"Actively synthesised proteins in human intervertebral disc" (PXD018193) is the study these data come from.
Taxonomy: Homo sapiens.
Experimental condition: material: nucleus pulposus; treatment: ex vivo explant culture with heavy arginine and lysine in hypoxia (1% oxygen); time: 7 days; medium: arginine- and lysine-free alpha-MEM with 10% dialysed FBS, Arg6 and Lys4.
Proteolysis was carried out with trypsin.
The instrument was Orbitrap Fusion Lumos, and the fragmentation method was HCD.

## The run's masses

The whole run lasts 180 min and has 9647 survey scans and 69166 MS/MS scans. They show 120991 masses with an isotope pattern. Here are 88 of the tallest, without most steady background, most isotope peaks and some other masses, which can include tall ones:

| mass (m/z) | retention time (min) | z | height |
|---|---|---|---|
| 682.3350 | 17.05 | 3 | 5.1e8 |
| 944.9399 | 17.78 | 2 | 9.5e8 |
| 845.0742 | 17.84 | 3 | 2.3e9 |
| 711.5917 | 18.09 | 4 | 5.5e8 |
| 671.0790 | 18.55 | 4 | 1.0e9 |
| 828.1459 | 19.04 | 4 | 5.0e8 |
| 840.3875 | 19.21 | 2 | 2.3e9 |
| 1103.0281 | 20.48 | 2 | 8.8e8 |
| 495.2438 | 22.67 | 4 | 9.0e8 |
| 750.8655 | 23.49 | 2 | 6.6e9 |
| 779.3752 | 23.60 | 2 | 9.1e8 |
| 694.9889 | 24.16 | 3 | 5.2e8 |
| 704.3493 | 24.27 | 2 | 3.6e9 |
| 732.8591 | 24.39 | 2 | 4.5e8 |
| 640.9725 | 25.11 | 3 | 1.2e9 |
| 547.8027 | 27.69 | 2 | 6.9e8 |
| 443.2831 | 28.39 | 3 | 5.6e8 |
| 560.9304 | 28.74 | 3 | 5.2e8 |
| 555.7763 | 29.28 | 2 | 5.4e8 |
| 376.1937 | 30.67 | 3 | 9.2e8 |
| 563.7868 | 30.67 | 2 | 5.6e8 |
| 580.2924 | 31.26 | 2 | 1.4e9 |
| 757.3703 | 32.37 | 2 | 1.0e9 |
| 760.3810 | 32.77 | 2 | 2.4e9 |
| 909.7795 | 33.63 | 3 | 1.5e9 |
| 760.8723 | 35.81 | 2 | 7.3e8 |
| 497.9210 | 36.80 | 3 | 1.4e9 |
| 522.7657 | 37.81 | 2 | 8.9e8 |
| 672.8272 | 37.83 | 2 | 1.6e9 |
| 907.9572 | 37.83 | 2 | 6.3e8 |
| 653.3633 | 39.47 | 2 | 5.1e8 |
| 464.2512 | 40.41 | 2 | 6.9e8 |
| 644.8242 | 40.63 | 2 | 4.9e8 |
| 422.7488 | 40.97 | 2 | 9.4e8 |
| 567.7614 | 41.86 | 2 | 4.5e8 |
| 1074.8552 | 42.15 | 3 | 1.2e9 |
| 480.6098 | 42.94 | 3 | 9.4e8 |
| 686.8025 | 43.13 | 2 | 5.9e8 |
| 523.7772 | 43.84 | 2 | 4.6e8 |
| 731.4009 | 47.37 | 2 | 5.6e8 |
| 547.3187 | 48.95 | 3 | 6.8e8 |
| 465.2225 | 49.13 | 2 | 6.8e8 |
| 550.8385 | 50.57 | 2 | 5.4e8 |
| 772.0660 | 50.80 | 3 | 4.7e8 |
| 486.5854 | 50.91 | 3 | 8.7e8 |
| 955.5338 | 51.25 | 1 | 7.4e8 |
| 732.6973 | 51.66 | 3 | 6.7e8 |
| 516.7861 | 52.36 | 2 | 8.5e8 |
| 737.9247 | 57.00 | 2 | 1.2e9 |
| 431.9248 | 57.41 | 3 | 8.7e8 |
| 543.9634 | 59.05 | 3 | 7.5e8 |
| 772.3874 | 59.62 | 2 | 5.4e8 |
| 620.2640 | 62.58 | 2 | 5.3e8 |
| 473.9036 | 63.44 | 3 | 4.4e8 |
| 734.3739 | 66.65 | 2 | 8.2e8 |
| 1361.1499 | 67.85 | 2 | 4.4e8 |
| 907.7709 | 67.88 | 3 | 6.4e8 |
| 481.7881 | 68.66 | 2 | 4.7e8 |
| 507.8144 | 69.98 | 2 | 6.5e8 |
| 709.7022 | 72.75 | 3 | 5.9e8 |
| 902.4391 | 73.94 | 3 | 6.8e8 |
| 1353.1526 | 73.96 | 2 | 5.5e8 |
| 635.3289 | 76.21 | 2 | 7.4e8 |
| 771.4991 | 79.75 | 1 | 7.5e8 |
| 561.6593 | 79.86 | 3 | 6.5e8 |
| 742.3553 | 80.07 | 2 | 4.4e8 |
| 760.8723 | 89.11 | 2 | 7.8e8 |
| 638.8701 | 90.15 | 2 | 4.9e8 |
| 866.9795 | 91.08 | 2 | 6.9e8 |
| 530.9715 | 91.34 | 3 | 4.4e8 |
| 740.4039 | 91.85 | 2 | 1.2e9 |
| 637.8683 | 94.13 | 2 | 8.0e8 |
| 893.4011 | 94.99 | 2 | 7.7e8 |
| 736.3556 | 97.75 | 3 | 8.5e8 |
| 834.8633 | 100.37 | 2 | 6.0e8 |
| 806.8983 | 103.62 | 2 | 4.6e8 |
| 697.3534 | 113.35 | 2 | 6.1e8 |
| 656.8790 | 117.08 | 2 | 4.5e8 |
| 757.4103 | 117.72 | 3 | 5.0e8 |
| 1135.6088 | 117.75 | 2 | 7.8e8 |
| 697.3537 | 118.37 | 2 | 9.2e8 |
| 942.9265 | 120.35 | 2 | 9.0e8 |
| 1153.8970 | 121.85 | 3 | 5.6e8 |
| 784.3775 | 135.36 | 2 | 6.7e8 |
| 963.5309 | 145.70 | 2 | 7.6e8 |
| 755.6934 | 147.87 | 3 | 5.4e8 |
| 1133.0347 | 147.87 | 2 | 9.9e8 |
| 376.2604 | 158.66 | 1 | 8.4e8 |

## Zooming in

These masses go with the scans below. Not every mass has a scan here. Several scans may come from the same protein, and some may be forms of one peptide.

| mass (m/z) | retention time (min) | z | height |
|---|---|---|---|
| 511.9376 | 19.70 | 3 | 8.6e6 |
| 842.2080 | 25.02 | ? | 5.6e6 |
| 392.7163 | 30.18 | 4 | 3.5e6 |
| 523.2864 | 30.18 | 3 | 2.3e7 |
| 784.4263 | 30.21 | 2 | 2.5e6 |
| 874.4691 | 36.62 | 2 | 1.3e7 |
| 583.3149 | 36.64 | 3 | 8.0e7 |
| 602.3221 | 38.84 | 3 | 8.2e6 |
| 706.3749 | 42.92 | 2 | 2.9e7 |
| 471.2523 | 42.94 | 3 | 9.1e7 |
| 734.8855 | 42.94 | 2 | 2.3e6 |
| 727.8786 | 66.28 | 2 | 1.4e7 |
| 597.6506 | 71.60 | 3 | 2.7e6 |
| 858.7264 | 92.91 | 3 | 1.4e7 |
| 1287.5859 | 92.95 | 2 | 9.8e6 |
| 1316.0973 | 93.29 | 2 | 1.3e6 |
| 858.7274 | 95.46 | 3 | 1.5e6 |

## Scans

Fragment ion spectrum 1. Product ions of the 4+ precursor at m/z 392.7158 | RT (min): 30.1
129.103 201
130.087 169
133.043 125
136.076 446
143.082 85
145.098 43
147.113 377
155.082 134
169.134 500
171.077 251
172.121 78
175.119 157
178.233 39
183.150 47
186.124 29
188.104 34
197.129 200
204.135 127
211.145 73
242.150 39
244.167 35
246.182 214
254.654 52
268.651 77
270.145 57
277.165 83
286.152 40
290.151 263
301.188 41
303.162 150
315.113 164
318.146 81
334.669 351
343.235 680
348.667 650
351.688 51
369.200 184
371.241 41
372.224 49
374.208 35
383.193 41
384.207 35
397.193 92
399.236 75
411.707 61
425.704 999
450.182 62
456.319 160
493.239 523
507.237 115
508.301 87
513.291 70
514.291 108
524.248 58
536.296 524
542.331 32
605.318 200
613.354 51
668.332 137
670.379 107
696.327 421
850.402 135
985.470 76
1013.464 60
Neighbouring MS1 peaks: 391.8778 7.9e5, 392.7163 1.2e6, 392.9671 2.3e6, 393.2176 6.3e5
Fragment assignments:
147.113 y1 +K
246.182 y2 +V
343.235 y3 +P
172.121 y3^2
456.319 y4 +L
286.152 b2 +RE
399.236 b3 +I
536.296 b4 +H
268.651 b4^2
696.327 b5 +C[+57.0215]
348.667 b5^2
397.193 b6^2 +P
850.402 b7 +G
425.704 b7^2
1013.464 b8 +Y
507.237 b8^2
129.103 y1-H2O
130.087 y1-NH3
371.241 a3
508.301 a4
668.332 a5
985.470 a8
155.082 internal PG
169.134 internal PV-CO
183.150 internal LP-CO
197.129 internal PV
211.145 internal LP
315.113 internal C[+57.0215]PG
318.146 internal PGY
133.043 C(cam) immonium
136.076 Y immonium
Best hit: REIHC[+57.0215]PGYVLPVK - very high, 99%
Source protein: Cartilage intermediate layer protein 2 (CILP2, Q8IUL8)

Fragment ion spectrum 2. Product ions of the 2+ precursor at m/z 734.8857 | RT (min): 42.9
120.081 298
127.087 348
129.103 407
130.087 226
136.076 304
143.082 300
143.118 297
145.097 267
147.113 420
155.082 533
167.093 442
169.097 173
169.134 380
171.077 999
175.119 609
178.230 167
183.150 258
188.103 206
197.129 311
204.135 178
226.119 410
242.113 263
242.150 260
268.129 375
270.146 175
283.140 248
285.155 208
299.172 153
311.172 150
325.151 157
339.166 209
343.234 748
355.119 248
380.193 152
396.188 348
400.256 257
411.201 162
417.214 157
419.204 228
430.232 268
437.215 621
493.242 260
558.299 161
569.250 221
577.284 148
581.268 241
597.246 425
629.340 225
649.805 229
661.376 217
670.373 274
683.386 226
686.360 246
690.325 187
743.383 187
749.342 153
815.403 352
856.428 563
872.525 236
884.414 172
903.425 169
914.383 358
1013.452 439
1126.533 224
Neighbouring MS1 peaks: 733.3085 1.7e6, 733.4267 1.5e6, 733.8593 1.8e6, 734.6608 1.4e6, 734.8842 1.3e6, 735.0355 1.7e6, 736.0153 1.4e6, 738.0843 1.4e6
Against scan 1, this peptide measures about 99.08 Da lighter. The peaks in common include scan 1's y1 and y3. Shifted by that mass: that scan's b4 to 437.215 (b3 here), b5 to 597.246 (b4 here), b8 to 914.383 (b7 here).
Fragment assignments:
147.113 y1 +K
343.234 y3 +PV
872.525 y8
437.215 b3 +EIH[+57.0215]
597.246 b4 +C[+57.0215]
914.383 b7 +PGY
1013.452 b8 +V
1126.533 b9 +L
129.103 y1-H2O
130.087 y1-NH3
419.204 b3-H2O
569.250 a4
417.214 internal PGYV
136.076 Y immonium
Best hit: EIH[+57.0215]C[+57.0215]PGYVLPVK - low, 55%; else [+57.0215]-EIHC[+57.0215]PGYVLPVK - very low, 15%; else none of these - very low, 30%
Source protein: Cartilage intermediate layer protein 2 (CILP2, Q8IUL8), if the peptide is right

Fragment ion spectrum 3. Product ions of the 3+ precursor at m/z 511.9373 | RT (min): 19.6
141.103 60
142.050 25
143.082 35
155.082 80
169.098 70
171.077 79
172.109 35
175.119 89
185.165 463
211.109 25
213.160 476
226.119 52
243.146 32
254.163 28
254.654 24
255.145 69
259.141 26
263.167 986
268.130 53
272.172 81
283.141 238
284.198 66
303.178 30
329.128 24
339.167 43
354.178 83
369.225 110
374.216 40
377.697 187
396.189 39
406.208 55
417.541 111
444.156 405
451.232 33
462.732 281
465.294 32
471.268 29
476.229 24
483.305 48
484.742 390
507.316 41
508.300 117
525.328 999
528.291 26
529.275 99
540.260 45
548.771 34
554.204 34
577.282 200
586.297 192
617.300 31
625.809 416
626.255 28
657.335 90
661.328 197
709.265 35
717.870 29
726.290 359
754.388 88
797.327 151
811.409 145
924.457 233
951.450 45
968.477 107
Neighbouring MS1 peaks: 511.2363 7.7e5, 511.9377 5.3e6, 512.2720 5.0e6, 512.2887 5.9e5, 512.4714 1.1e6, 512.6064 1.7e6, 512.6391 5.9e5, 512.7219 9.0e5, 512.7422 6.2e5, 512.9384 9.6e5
Fragment assignments:
175.119 y1 +R
272.172 y2 +P
525.328 y4 +PR
263.167 y4^2
968.477 y8
484.742 y8^2
548.771 y9^2 +Q
577.282 y10^2 +G
625.809 y11^2 +P
417.541 y11^3
661.328 y12^2 +A
717.870 y13^2 +L
213.160 b2 +VL
284.198 b3 +A
254.163 y2-H2O
255.145 y2-NH3
507.316 y4-H2O
508.300 y4-NH3
254.654 y4-NH3^2
951.450 y8-NH3
476.229 y8-NH3^2
540.260 y9-NH3^2
617.300 y11-NH3^2
185.165 a2
141.103 internal AP-CO
155.082 internal PG
169.098 internal AP
226.119 internal QP
283.141 internal PGQ
329.128 internal PAC[+57.0215]
354.178 internal APGQ
444.156 internal PAC[+57.0215]D
451.232 internal PGQPA
Best hit: VLAPGQPAC[+57.0215]DPRPR - very high, 99%
Source protein: Cartilage intermediate layer protein 2 (CILP2, Q8IUL8)

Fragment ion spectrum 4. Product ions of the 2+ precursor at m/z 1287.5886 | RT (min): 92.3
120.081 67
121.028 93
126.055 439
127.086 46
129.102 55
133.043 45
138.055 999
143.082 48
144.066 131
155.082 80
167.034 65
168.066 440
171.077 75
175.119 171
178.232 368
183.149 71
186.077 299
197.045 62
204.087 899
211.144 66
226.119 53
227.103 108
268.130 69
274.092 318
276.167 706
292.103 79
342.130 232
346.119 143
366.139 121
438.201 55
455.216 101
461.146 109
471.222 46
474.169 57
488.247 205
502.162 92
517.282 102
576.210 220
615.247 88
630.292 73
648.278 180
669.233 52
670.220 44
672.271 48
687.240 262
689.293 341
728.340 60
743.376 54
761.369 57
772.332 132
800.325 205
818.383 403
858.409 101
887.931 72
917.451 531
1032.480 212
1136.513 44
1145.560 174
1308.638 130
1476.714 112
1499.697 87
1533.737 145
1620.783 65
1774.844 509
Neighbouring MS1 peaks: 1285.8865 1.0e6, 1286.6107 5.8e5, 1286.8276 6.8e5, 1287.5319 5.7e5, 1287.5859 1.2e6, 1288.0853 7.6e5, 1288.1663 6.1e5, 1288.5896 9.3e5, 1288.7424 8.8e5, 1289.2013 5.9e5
Fragment assignments:
175.119 y1 +R
276.167 y2 +T
488.247 y4 +PD
648.278 y5 +C[+57.0215]
761.369 y6 +L
818.383 y7 +G
917.451 y8 +V
1032.480 y9 +D
1145.560 y10 +L
1308.638 y11 +Y
1476.714 y13 +PA
1533.737 y14 +G
1620.783 y15 +S
1774.844 y17 +PG
887.931 y17^2
211.144 b2 +LP
455.216 b4 +ED
615.247 b5 +C[+57.0215]
672.271 b6 +G
800.325 b7 +Q
471.222 y4-NH3
183.149 a2
772.332 a7
226.119 internal GPA
342.130 internal PED
346.119 internal C[+57.0215]GQ
461.146 internal DC[+57.0215]GQ
474.169 internal C[+57.0215]PDT
502.162 internal PEDC[+57.0215]
687.240 internal PEDC[+57.0215]GQ
133.043 C(cam) immonium
Best hit: LPEDC[+57.0215]GQPGSGPAYLDVGLC[+57.0215]PDTR - very high, 99%
Source protein: Cartilage intermediate layer protein 2 (CILP2, Q8IUL8)

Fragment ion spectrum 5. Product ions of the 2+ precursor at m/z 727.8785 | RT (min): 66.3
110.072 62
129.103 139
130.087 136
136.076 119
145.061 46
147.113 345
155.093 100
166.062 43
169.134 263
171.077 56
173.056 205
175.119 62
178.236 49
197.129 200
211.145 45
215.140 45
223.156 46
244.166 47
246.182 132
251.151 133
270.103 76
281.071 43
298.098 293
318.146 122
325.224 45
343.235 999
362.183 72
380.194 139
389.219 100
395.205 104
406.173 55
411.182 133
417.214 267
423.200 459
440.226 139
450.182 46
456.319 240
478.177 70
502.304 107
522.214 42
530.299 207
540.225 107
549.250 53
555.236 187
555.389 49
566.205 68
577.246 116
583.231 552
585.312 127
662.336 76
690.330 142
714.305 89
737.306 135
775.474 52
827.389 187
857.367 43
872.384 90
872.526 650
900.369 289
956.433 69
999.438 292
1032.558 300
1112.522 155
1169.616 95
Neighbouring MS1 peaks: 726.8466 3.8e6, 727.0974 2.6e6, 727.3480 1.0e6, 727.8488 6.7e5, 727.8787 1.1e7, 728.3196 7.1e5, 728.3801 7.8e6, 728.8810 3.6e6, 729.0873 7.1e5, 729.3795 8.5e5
Against scan 1, the neutral mass is about 113.09 Da lighter. The peaks in common include scan 1's y1, y2, y3 and y4. Moved by the same mass: scan 1's b2 to 173.056 (b1 here), b4 to 423.200 (b3 here), b5 to 583.231 (b4 here), b7 to 737.306 (b6 here), b8 to 900.369 (b7 here).
Fragment assignments:
147.113 y1 +K
246.182 y2 +V
343.235 y3 +P
456.319 y4 +L
555.389 y5 +V
775.474 y7 +GY
872.526 y8 +P
1032.558 y9 +C[+57.0215]
1169.616 y10 +H
585.312 y10^2
173.056 b1 +[+43.0058]-E
423.200 b3 +IH
583.231 b4 +C[+57.0215]
737.306 b6 +PG
900.369 b7 +Y
999.438 b8 +V
1112.522 b9 +L
129.103 y1-H2O
130.087 y1-NH3
325.224 y3-H2O
145.061 a1
395.205 a3
555.236 a4
169.134 internal PV-CO
197.129 internal PV
211.145 internal LP
223.156 internal IH-CO
251.151 internal IH
270.103 internal HC[+57.0215]-CO
298.098 internal HC[+57.0215]
318.146 internal PGY
411.182 internal IHC[+57.0215]
417.214 internal PGYV
478.177 internal C[+57.0215]PGY
530.299 internal PGYVL
110.072 H immonium
136.076 Y immonium
Best hit: [+43.0058]-EIHC[+57.0215]PGYVLPVK - high, 90%
Source protein: Cartilage intermediate layer protein 2 (CILP2, Q8IUL8)

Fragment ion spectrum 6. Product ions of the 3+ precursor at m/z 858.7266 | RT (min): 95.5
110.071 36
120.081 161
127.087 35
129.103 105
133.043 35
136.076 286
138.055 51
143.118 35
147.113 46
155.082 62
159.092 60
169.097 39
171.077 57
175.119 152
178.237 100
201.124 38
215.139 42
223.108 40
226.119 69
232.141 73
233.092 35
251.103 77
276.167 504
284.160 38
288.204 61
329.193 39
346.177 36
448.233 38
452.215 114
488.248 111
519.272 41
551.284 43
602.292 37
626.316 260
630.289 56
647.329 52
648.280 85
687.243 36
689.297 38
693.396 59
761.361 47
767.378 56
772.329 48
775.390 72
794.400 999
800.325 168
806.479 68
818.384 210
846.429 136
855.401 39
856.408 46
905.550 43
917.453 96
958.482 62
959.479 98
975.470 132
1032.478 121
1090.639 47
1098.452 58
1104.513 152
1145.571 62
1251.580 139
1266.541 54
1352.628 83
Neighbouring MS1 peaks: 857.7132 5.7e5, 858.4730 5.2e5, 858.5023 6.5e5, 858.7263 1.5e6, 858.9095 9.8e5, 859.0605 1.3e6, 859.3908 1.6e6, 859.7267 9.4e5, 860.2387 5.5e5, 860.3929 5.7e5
The same neutral mass as scan 4, at another charge, but 3 min later. Recurring here: scan 4's y2, y4, y5, y6, y7, y8, y9 and y10.
Fragment assignments:
175.119 y1 +R
276.167 y2 +T
488.248 y4 +PD
648.280 y5 +C[+57.0215]
761.361 y6 +L
818.384 y7 +G
917.453 y8 +V
1032.478 y9 +D
1145.571 y10 +L
767.378 y14^2
800.325 b7
1098.452 b11
1266.541 b13 +PA
772.329 a7
226.119 internal GPA
687.243 internal PEDC[+57.0215]GQ
133.043 C(cam) immonium
136.076 Y immonium
Best hit: LPEDC[+57.0215]GQPGSGPAYLDVGLC[+57.0215]PDTR - very high, 99%
Source protein: Cartilage intermediate layer protein 2 (CILP2, Q8IUL8)

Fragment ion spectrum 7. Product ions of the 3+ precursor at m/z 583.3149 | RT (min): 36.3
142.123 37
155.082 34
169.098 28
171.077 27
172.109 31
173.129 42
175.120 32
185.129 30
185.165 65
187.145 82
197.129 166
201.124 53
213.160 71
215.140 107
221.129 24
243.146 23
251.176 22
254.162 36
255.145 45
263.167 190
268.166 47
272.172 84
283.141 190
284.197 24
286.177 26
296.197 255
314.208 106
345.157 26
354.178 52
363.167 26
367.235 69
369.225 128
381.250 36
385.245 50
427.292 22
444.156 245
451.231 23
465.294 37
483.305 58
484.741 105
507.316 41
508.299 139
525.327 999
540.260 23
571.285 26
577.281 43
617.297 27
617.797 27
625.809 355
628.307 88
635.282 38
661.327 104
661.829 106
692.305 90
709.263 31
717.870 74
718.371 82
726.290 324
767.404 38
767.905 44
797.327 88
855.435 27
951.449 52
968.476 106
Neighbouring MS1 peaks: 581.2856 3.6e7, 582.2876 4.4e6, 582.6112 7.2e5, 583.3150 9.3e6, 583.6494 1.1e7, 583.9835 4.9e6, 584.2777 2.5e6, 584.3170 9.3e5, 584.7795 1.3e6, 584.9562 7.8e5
Relative to scan 3, the neutral mass is about 214.13 Da heavier. Recurring here: that scan's y4, y4^2, y8, y8^2, y10^2, y11^2, y12^2 and y13^2. Moved by the same mass: scan 3's b2 to 427.292 (b4 here).
Fragment assignments:
175.120 y1 +R
272.172 y2 +P
525.327 y4 +PR
263.167 y4^2
968.476 y8
484.741 y8^2
577.281 y10^2 +GQ
625.809 y11^2 +P
661.327 y12^2 +A
717.870 y13^2 +L
767.404 y14^2 +V
215.140 b2 +LT
314.208 b3 +V
427.292 b4 +L
254.162 y2-H2O
255.145 y2-NH3
507.316 y4-H2O
508.299 y4-NH3
951.449 y8-NH3
540.260 y9-NH3^2
617.297 y11-NH3^2
197.129 b2-H2O
296.197 b3-H2O
187.145 a2
155.082 internal PG
169.098 internal AP
173.129 internal TV-CO
185.129 internal LA
185.165 internal VL-CO
201.124 internal TV
213.160 internal VL
283.141 internal PGQ
284.197 internal VLA
354.178 internal APGQ
381.250 internal VLAP
385.245 internal TVLA
444.156 internal PAC[+57.0215]D
451.231 internal PGQPA
617.797 y11-NH3^2 isotope
661.829 y12^2 isotope
718.371 y13^2 isotope
767.905 y14^2 isotope
Best hit: LTVLAPGQPAC[+57.0215]DPRPR - very high, 99%
Source protein: Cartilage intermediate layer protein 2 (CILP2, Q8IUL8)

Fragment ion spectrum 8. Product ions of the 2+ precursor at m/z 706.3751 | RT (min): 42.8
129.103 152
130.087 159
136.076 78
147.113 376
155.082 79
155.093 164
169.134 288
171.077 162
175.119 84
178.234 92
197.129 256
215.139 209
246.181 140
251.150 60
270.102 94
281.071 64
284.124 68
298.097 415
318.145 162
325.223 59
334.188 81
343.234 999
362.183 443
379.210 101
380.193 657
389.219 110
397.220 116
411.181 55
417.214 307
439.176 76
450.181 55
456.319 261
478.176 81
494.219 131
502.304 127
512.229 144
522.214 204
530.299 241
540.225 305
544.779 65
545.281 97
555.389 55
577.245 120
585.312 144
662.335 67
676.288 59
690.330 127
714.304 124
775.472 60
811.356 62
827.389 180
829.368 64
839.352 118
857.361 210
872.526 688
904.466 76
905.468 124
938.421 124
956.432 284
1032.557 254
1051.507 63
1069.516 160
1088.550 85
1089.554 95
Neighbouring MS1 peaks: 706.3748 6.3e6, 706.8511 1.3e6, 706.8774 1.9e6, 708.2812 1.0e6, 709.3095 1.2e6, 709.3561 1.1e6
Compared with scan 5, the neutral mass is about 43.01 Da lighter. Shared peaks include scan 5's y2, y3, y4, y5, y7, y8, y9 and y10^2. Shifted by that mass: that scan's b3 to 380.193, b4 to 540.225, b7 to 857.361, b8 to 956.432, b9 to 1069.516.
Fragment assignments:
147.113 y1 +K
246.181 y2 +V
343.234 y3 +P
456.319 y4 +L
555.389 y5 +V
775.472 y7 +GY
872.526 y8 +P
1032.557 y9 +C[+57.0215]
585.312 y10^2 +H
380.193 b3 +EIH
540.225 b4 +C[+57.0215]
857.361 b7 +PGY
956.432 b8 +V
1069.516 b9 +L
129.103 y1-H2O
130.087 y1-NH3
325.223 y3-H2O
362.183 b3-H2O
522.214 b4-H2O
676.288 b6-H2O
839.352 b7-H2O
938.421 b8-H2O
1051.507 b9-H2O
215.139 a2
512.229 a4
829.368 a7
155.082 internal PG
169.134 internal PV-CO
197.129 internal PV
251.150 internal IH
270.102 internal HC[+57.0215]-CO
298.097 internal HC[+57.0215]
318.145 internal PGY
411.181 internal IHC[+57.0215]
417.214 internal PGYV
478.176 internal C[+57.0215]PGY
530.299 internal PGYVL
136.076 Y immonium
Best hit: EIHC[+57.0215]PGYVLPVK - very high, 99%
Source protein: Cartilage intermediate layer protein 2 (CILP2, Q8IUL8)

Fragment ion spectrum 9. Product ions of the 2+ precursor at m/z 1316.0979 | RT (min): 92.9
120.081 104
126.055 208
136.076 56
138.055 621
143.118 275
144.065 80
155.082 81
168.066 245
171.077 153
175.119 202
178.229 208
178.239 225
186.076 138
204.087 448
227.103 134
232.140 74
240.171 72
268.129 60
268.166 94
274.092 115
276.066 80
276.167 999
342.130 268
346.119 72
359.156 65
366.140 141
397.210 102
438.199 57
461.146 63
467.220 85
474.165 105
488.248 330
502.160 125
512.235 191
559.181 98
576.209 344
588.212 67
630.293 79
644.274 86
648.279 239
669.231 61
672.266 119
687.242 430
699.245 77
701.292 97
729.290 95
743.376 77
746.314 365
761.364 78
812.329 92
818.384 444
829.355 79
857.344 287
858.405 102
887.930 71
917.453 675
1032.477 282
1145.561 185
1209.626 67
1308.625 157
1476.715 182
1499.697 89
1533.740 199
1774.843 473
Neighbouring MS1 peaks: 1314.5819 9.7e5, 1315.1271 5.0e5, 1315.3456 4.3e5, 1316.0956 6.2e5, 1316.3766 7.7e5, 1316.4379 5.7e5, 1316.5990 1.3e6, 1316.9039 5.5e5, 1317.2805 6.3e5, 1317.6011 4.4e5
Compared with scan 4, this peptide measures about 57.02 Da heavier. Recurring here: that scan's y8, y9, y10, y11, y13, y14, y17 and y17^2. Shifted by that mass: that scan's b2 to 268.166, b4 to 512.235, b5 to 672.266, b6 to 729.290, b7 to 857.344.
Fragment assignments:
175.119 y1 +R
276.167 y2 +T
488.248 y4 +PD
648.279 y5 +C[+57.0215]
761.364 y6 +L
818.384 y7 +G
917.453 y8 +V
1032.477 y9 +D
1145.561 y10 +L
1308.625 y11 +Y
1476.715 y13 +PA
1533.740 y14 +G
1774.843 y17 +PGS
887.930 y17^2
268.166 b2 +[+57.0215]-LP
397.210 b3 +E
512.235 b4 +D
672.266 b5 +C[+57.0215]
729.290 b6 +G
857.344 b7 +Q
143.118 a1
240.171 a2
644.274 a5
701.292 a6
829.355 a7
155.082 internal PG
227.103 internal PE
276.066 internal DC[+57.0215]
342.130 internal PED
346.119 internal C[+57.0215]GQ
461.146 internal DC[+57.0215]GQ
474.165 internal C[+57.0215]PDT
502.160 internal PEDC[+57.0215]
559.181 internal PEDC[+57.0215]G
687.242 internal PEDC[+57.0215]GQ
136.076 Y immonium
Best hit: [+57.0215]-LPEDC[+57.0215]GQPGSGPAYLDVGLC[+57.0215]PDTR - moderate, 70%; else none of these - very low, 30%
Source protein: Cartilage intermediate layer protein 2 (CILP2, Q8IUL8), if the peptide is right

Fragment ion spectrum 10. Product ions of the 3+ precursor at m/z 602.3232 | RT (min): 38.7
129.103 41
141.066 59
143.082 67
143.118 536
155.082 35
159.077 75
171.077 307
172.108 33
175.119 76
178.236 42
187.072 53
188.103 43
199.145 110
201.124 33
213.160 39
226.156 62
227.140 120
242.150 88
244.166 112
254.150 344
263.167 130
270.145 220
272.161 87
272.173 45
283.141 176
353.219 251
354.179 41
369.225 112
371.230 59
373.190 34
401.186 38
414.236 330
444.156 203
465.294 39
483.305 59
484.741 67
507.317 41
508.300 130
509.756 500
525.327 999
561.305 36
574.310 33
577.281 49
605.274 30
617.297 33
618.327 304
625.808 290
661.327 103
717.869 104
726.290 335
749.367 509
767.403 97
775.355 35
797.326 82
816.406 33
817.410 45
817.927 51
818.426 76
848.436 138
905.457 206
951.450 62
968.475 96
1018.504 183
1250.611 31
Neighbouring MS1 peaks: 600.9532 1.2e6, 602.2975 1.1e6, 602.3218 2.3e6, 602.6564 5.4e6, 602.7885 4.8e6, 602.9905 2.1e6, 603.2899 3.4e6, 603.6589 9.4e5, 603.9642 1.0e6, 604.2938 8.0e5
Compared with scan 7, this peptide measures about 57.02 Da heavier. The peaks in common include scan 7's y4, y4^2, y8, y8^2, y10^2, y11^2, y12^2 and y13^2. Moved by the same mass: that scan's b2 to 272.161, b3 to 371.230.
Fragment assignments:
175.119 y1 +R
272.173 y2 +P
525.327 y4 +PR
263.167 y4^2
968.475 y8
484.741 y8^2
577.281 y10^2 +GQ
1250.611 y11 +P
625.808 y11^2
661.327 y12^2 +A
717.869 y13^2 +L
817.927 y15^2 +TV
272.161 b2 +[+57.0215]-LT
371.230 b3 +V
767.403 b14^2
507.317 y4-H2O
508.300 y4-NH3
951.450 y8-NH3
617.297 y11-NH3^2
254.150 b2-H2O
353.219 b3-H2O
143.118 a1
244.166 a2
155.082 internal PG
201.124 internal TV
213.160 internal VL
283.141 internal PGQ
354.179 internal APGQ
444.156 internal PAC[+57.0215]D
818.426 y15^2 isotope
Best hit: [+57.0215]-LTVLAPGQPAC[+57.0215]DPRPR - high, 90%
Source protein: Cartilage intermediate layer protein 2 (CILP2, Q8IUL8)

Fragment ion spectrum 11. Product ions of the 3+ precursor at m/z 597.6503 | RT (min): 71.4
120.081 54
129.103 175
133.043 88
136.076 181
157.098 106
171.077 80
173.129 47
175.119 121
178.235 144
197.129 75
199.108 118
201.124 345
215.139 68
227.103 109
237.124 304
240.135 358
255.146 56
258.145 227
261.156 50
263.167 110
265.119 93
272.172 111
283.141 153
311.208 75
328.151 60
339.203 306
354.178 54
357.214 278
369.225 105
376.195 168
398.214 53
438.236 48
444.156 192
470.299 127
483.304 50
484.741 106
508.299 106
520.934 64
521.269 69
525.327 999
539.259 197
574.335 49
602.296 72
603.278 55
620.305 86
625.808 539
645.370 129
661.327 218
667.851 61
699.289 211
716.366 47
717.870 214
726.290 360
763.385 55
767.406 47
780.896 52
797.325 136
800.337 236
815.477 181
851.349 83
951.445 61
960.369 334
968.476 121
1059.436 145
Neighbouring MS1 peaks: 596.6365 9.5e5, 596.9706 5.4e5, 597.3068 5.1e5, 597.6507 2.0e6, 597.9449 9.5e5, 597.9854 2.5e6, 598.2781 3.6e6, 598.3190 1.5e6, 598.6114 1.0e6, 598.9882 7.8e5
Compared with scan 10, the neutral mass is about 14.02 Da lighter. The peaks in common include that scan's y2, y4, y4^2, y8, y8^2, y11^2, y12^2 and y13^2. Shifted by that mass: that scan's b2 to 258.145, b3 to 357.214.
Fragment assignments:
175.119 y1 +R
272.172 y2 +P
525.327 y4 +PR
263.167 y4^2
968.476 y8
484.741 y8^2
625.808 y11^2 +PGQ
661.327 y12^2 +A
717.870 y13^2 +L
767.406 y14^2 +V
157.098 b1 +[+43.0058]-L
258.145 b2 +T
357.214 b3 +V
470.299 b4 +L
255.146 y2-NH3
508.299 y4-NH3
951.445 y8-NH3
240.135 b2-H2O
339.203 b3-H2O
129.103 a1
173.129 internal TV-CO
201.124 internal TV
283.141 internal PGQ
354.178 internal APGQ
444.156 internal PAC[+57.0215]D
133.043 C(cam) immonium
Best hit: [+43.0058]-LTVLAPGQPAC[+57.0215]DPRPR - high, 90%
Source protein: Cartilage intermediate layer protein 2 (CILP2, Q8IUL8)

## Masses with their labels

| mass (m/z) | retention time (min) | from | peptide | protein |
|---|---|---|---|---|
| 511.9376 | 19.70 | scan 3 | VLAPGQPAC[+57.0215]DPRPR | CILP2 |
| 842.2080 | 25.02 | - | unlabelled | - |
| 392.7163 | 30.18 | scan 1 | REIHC[+57.0215]PGYVLPVK | CILP2 |
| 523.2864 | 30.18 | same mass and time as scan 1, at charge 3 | REIHC[+57.0215]PGYVLPVK | CILP2 |
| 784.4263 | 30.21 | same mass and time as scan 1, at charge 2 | REIHC[+57.0215]PGYVLPVK | CILP2 |
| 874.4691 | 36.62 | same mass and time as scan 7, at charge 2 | LTVLAPGQPAC[+57.0215]DPRPR | CILP2 |
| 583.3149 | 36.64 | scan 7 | LTVLAPGQPAC[+57.0215]DPRPR | CILP2 |
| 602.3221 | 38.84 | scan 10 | [+57.0215]-LTVLAPGQPAC[+57.0215]DPRPR | CILP2 |
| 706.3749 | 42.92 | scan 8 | EIHC[+57.0215]PGYVLPVK | CILP2 |
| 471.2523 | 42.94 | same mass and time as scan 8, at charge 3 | EIHC[+57.0215]PGYVLPVK | CILP2 |
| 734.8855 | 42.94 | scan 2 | EIH[+57.0215]C[+57.0215]PGYVLPVK (uncertain) | CILP2, if the peptide is right |
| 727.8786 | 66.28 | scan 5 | [+43.0058]-EIHC[+57.0215]PGYVLPVK | CILP2 |
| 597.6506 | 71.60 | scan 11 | [+43.0058]-LTVLAPGQPAC[+57.0215]DPRPR | CILP2 |
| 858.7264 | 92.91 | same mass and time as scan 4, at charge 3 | LPEDC[+57.0215]GQPGSGPAYLDVGLC[+57.0215]PDTR | CILP2 |
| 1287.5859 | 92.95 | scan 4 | LPEDC[+57.0215]GQPGSGPAYLDVGLC[+57.0215]PDTR | CILP2 |
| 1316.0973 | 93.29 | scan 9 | [+57.0215]-LPEDC[+57.0215]GQPGSGPAYLDVGLC[+57.0215]PDTR (uncertain) | CILP2, if the peptide is right |
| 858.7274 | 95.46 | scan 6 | LPEDC[+57.0215]GQPGSGPAYLDVGLC[+57.0215]PDTR | CILP2 |

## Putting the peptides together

- Scans 1, 3, 4, 5, 6, 7, 8, 10 and 11: 5 peptides of Cartilage intermediate layer protein 2 (CILP2, Q8IUL8). These scans cover residues 375-390, 396-419 and 446-458 of its 1156 residues. Scans 2 and 9 may belong here too.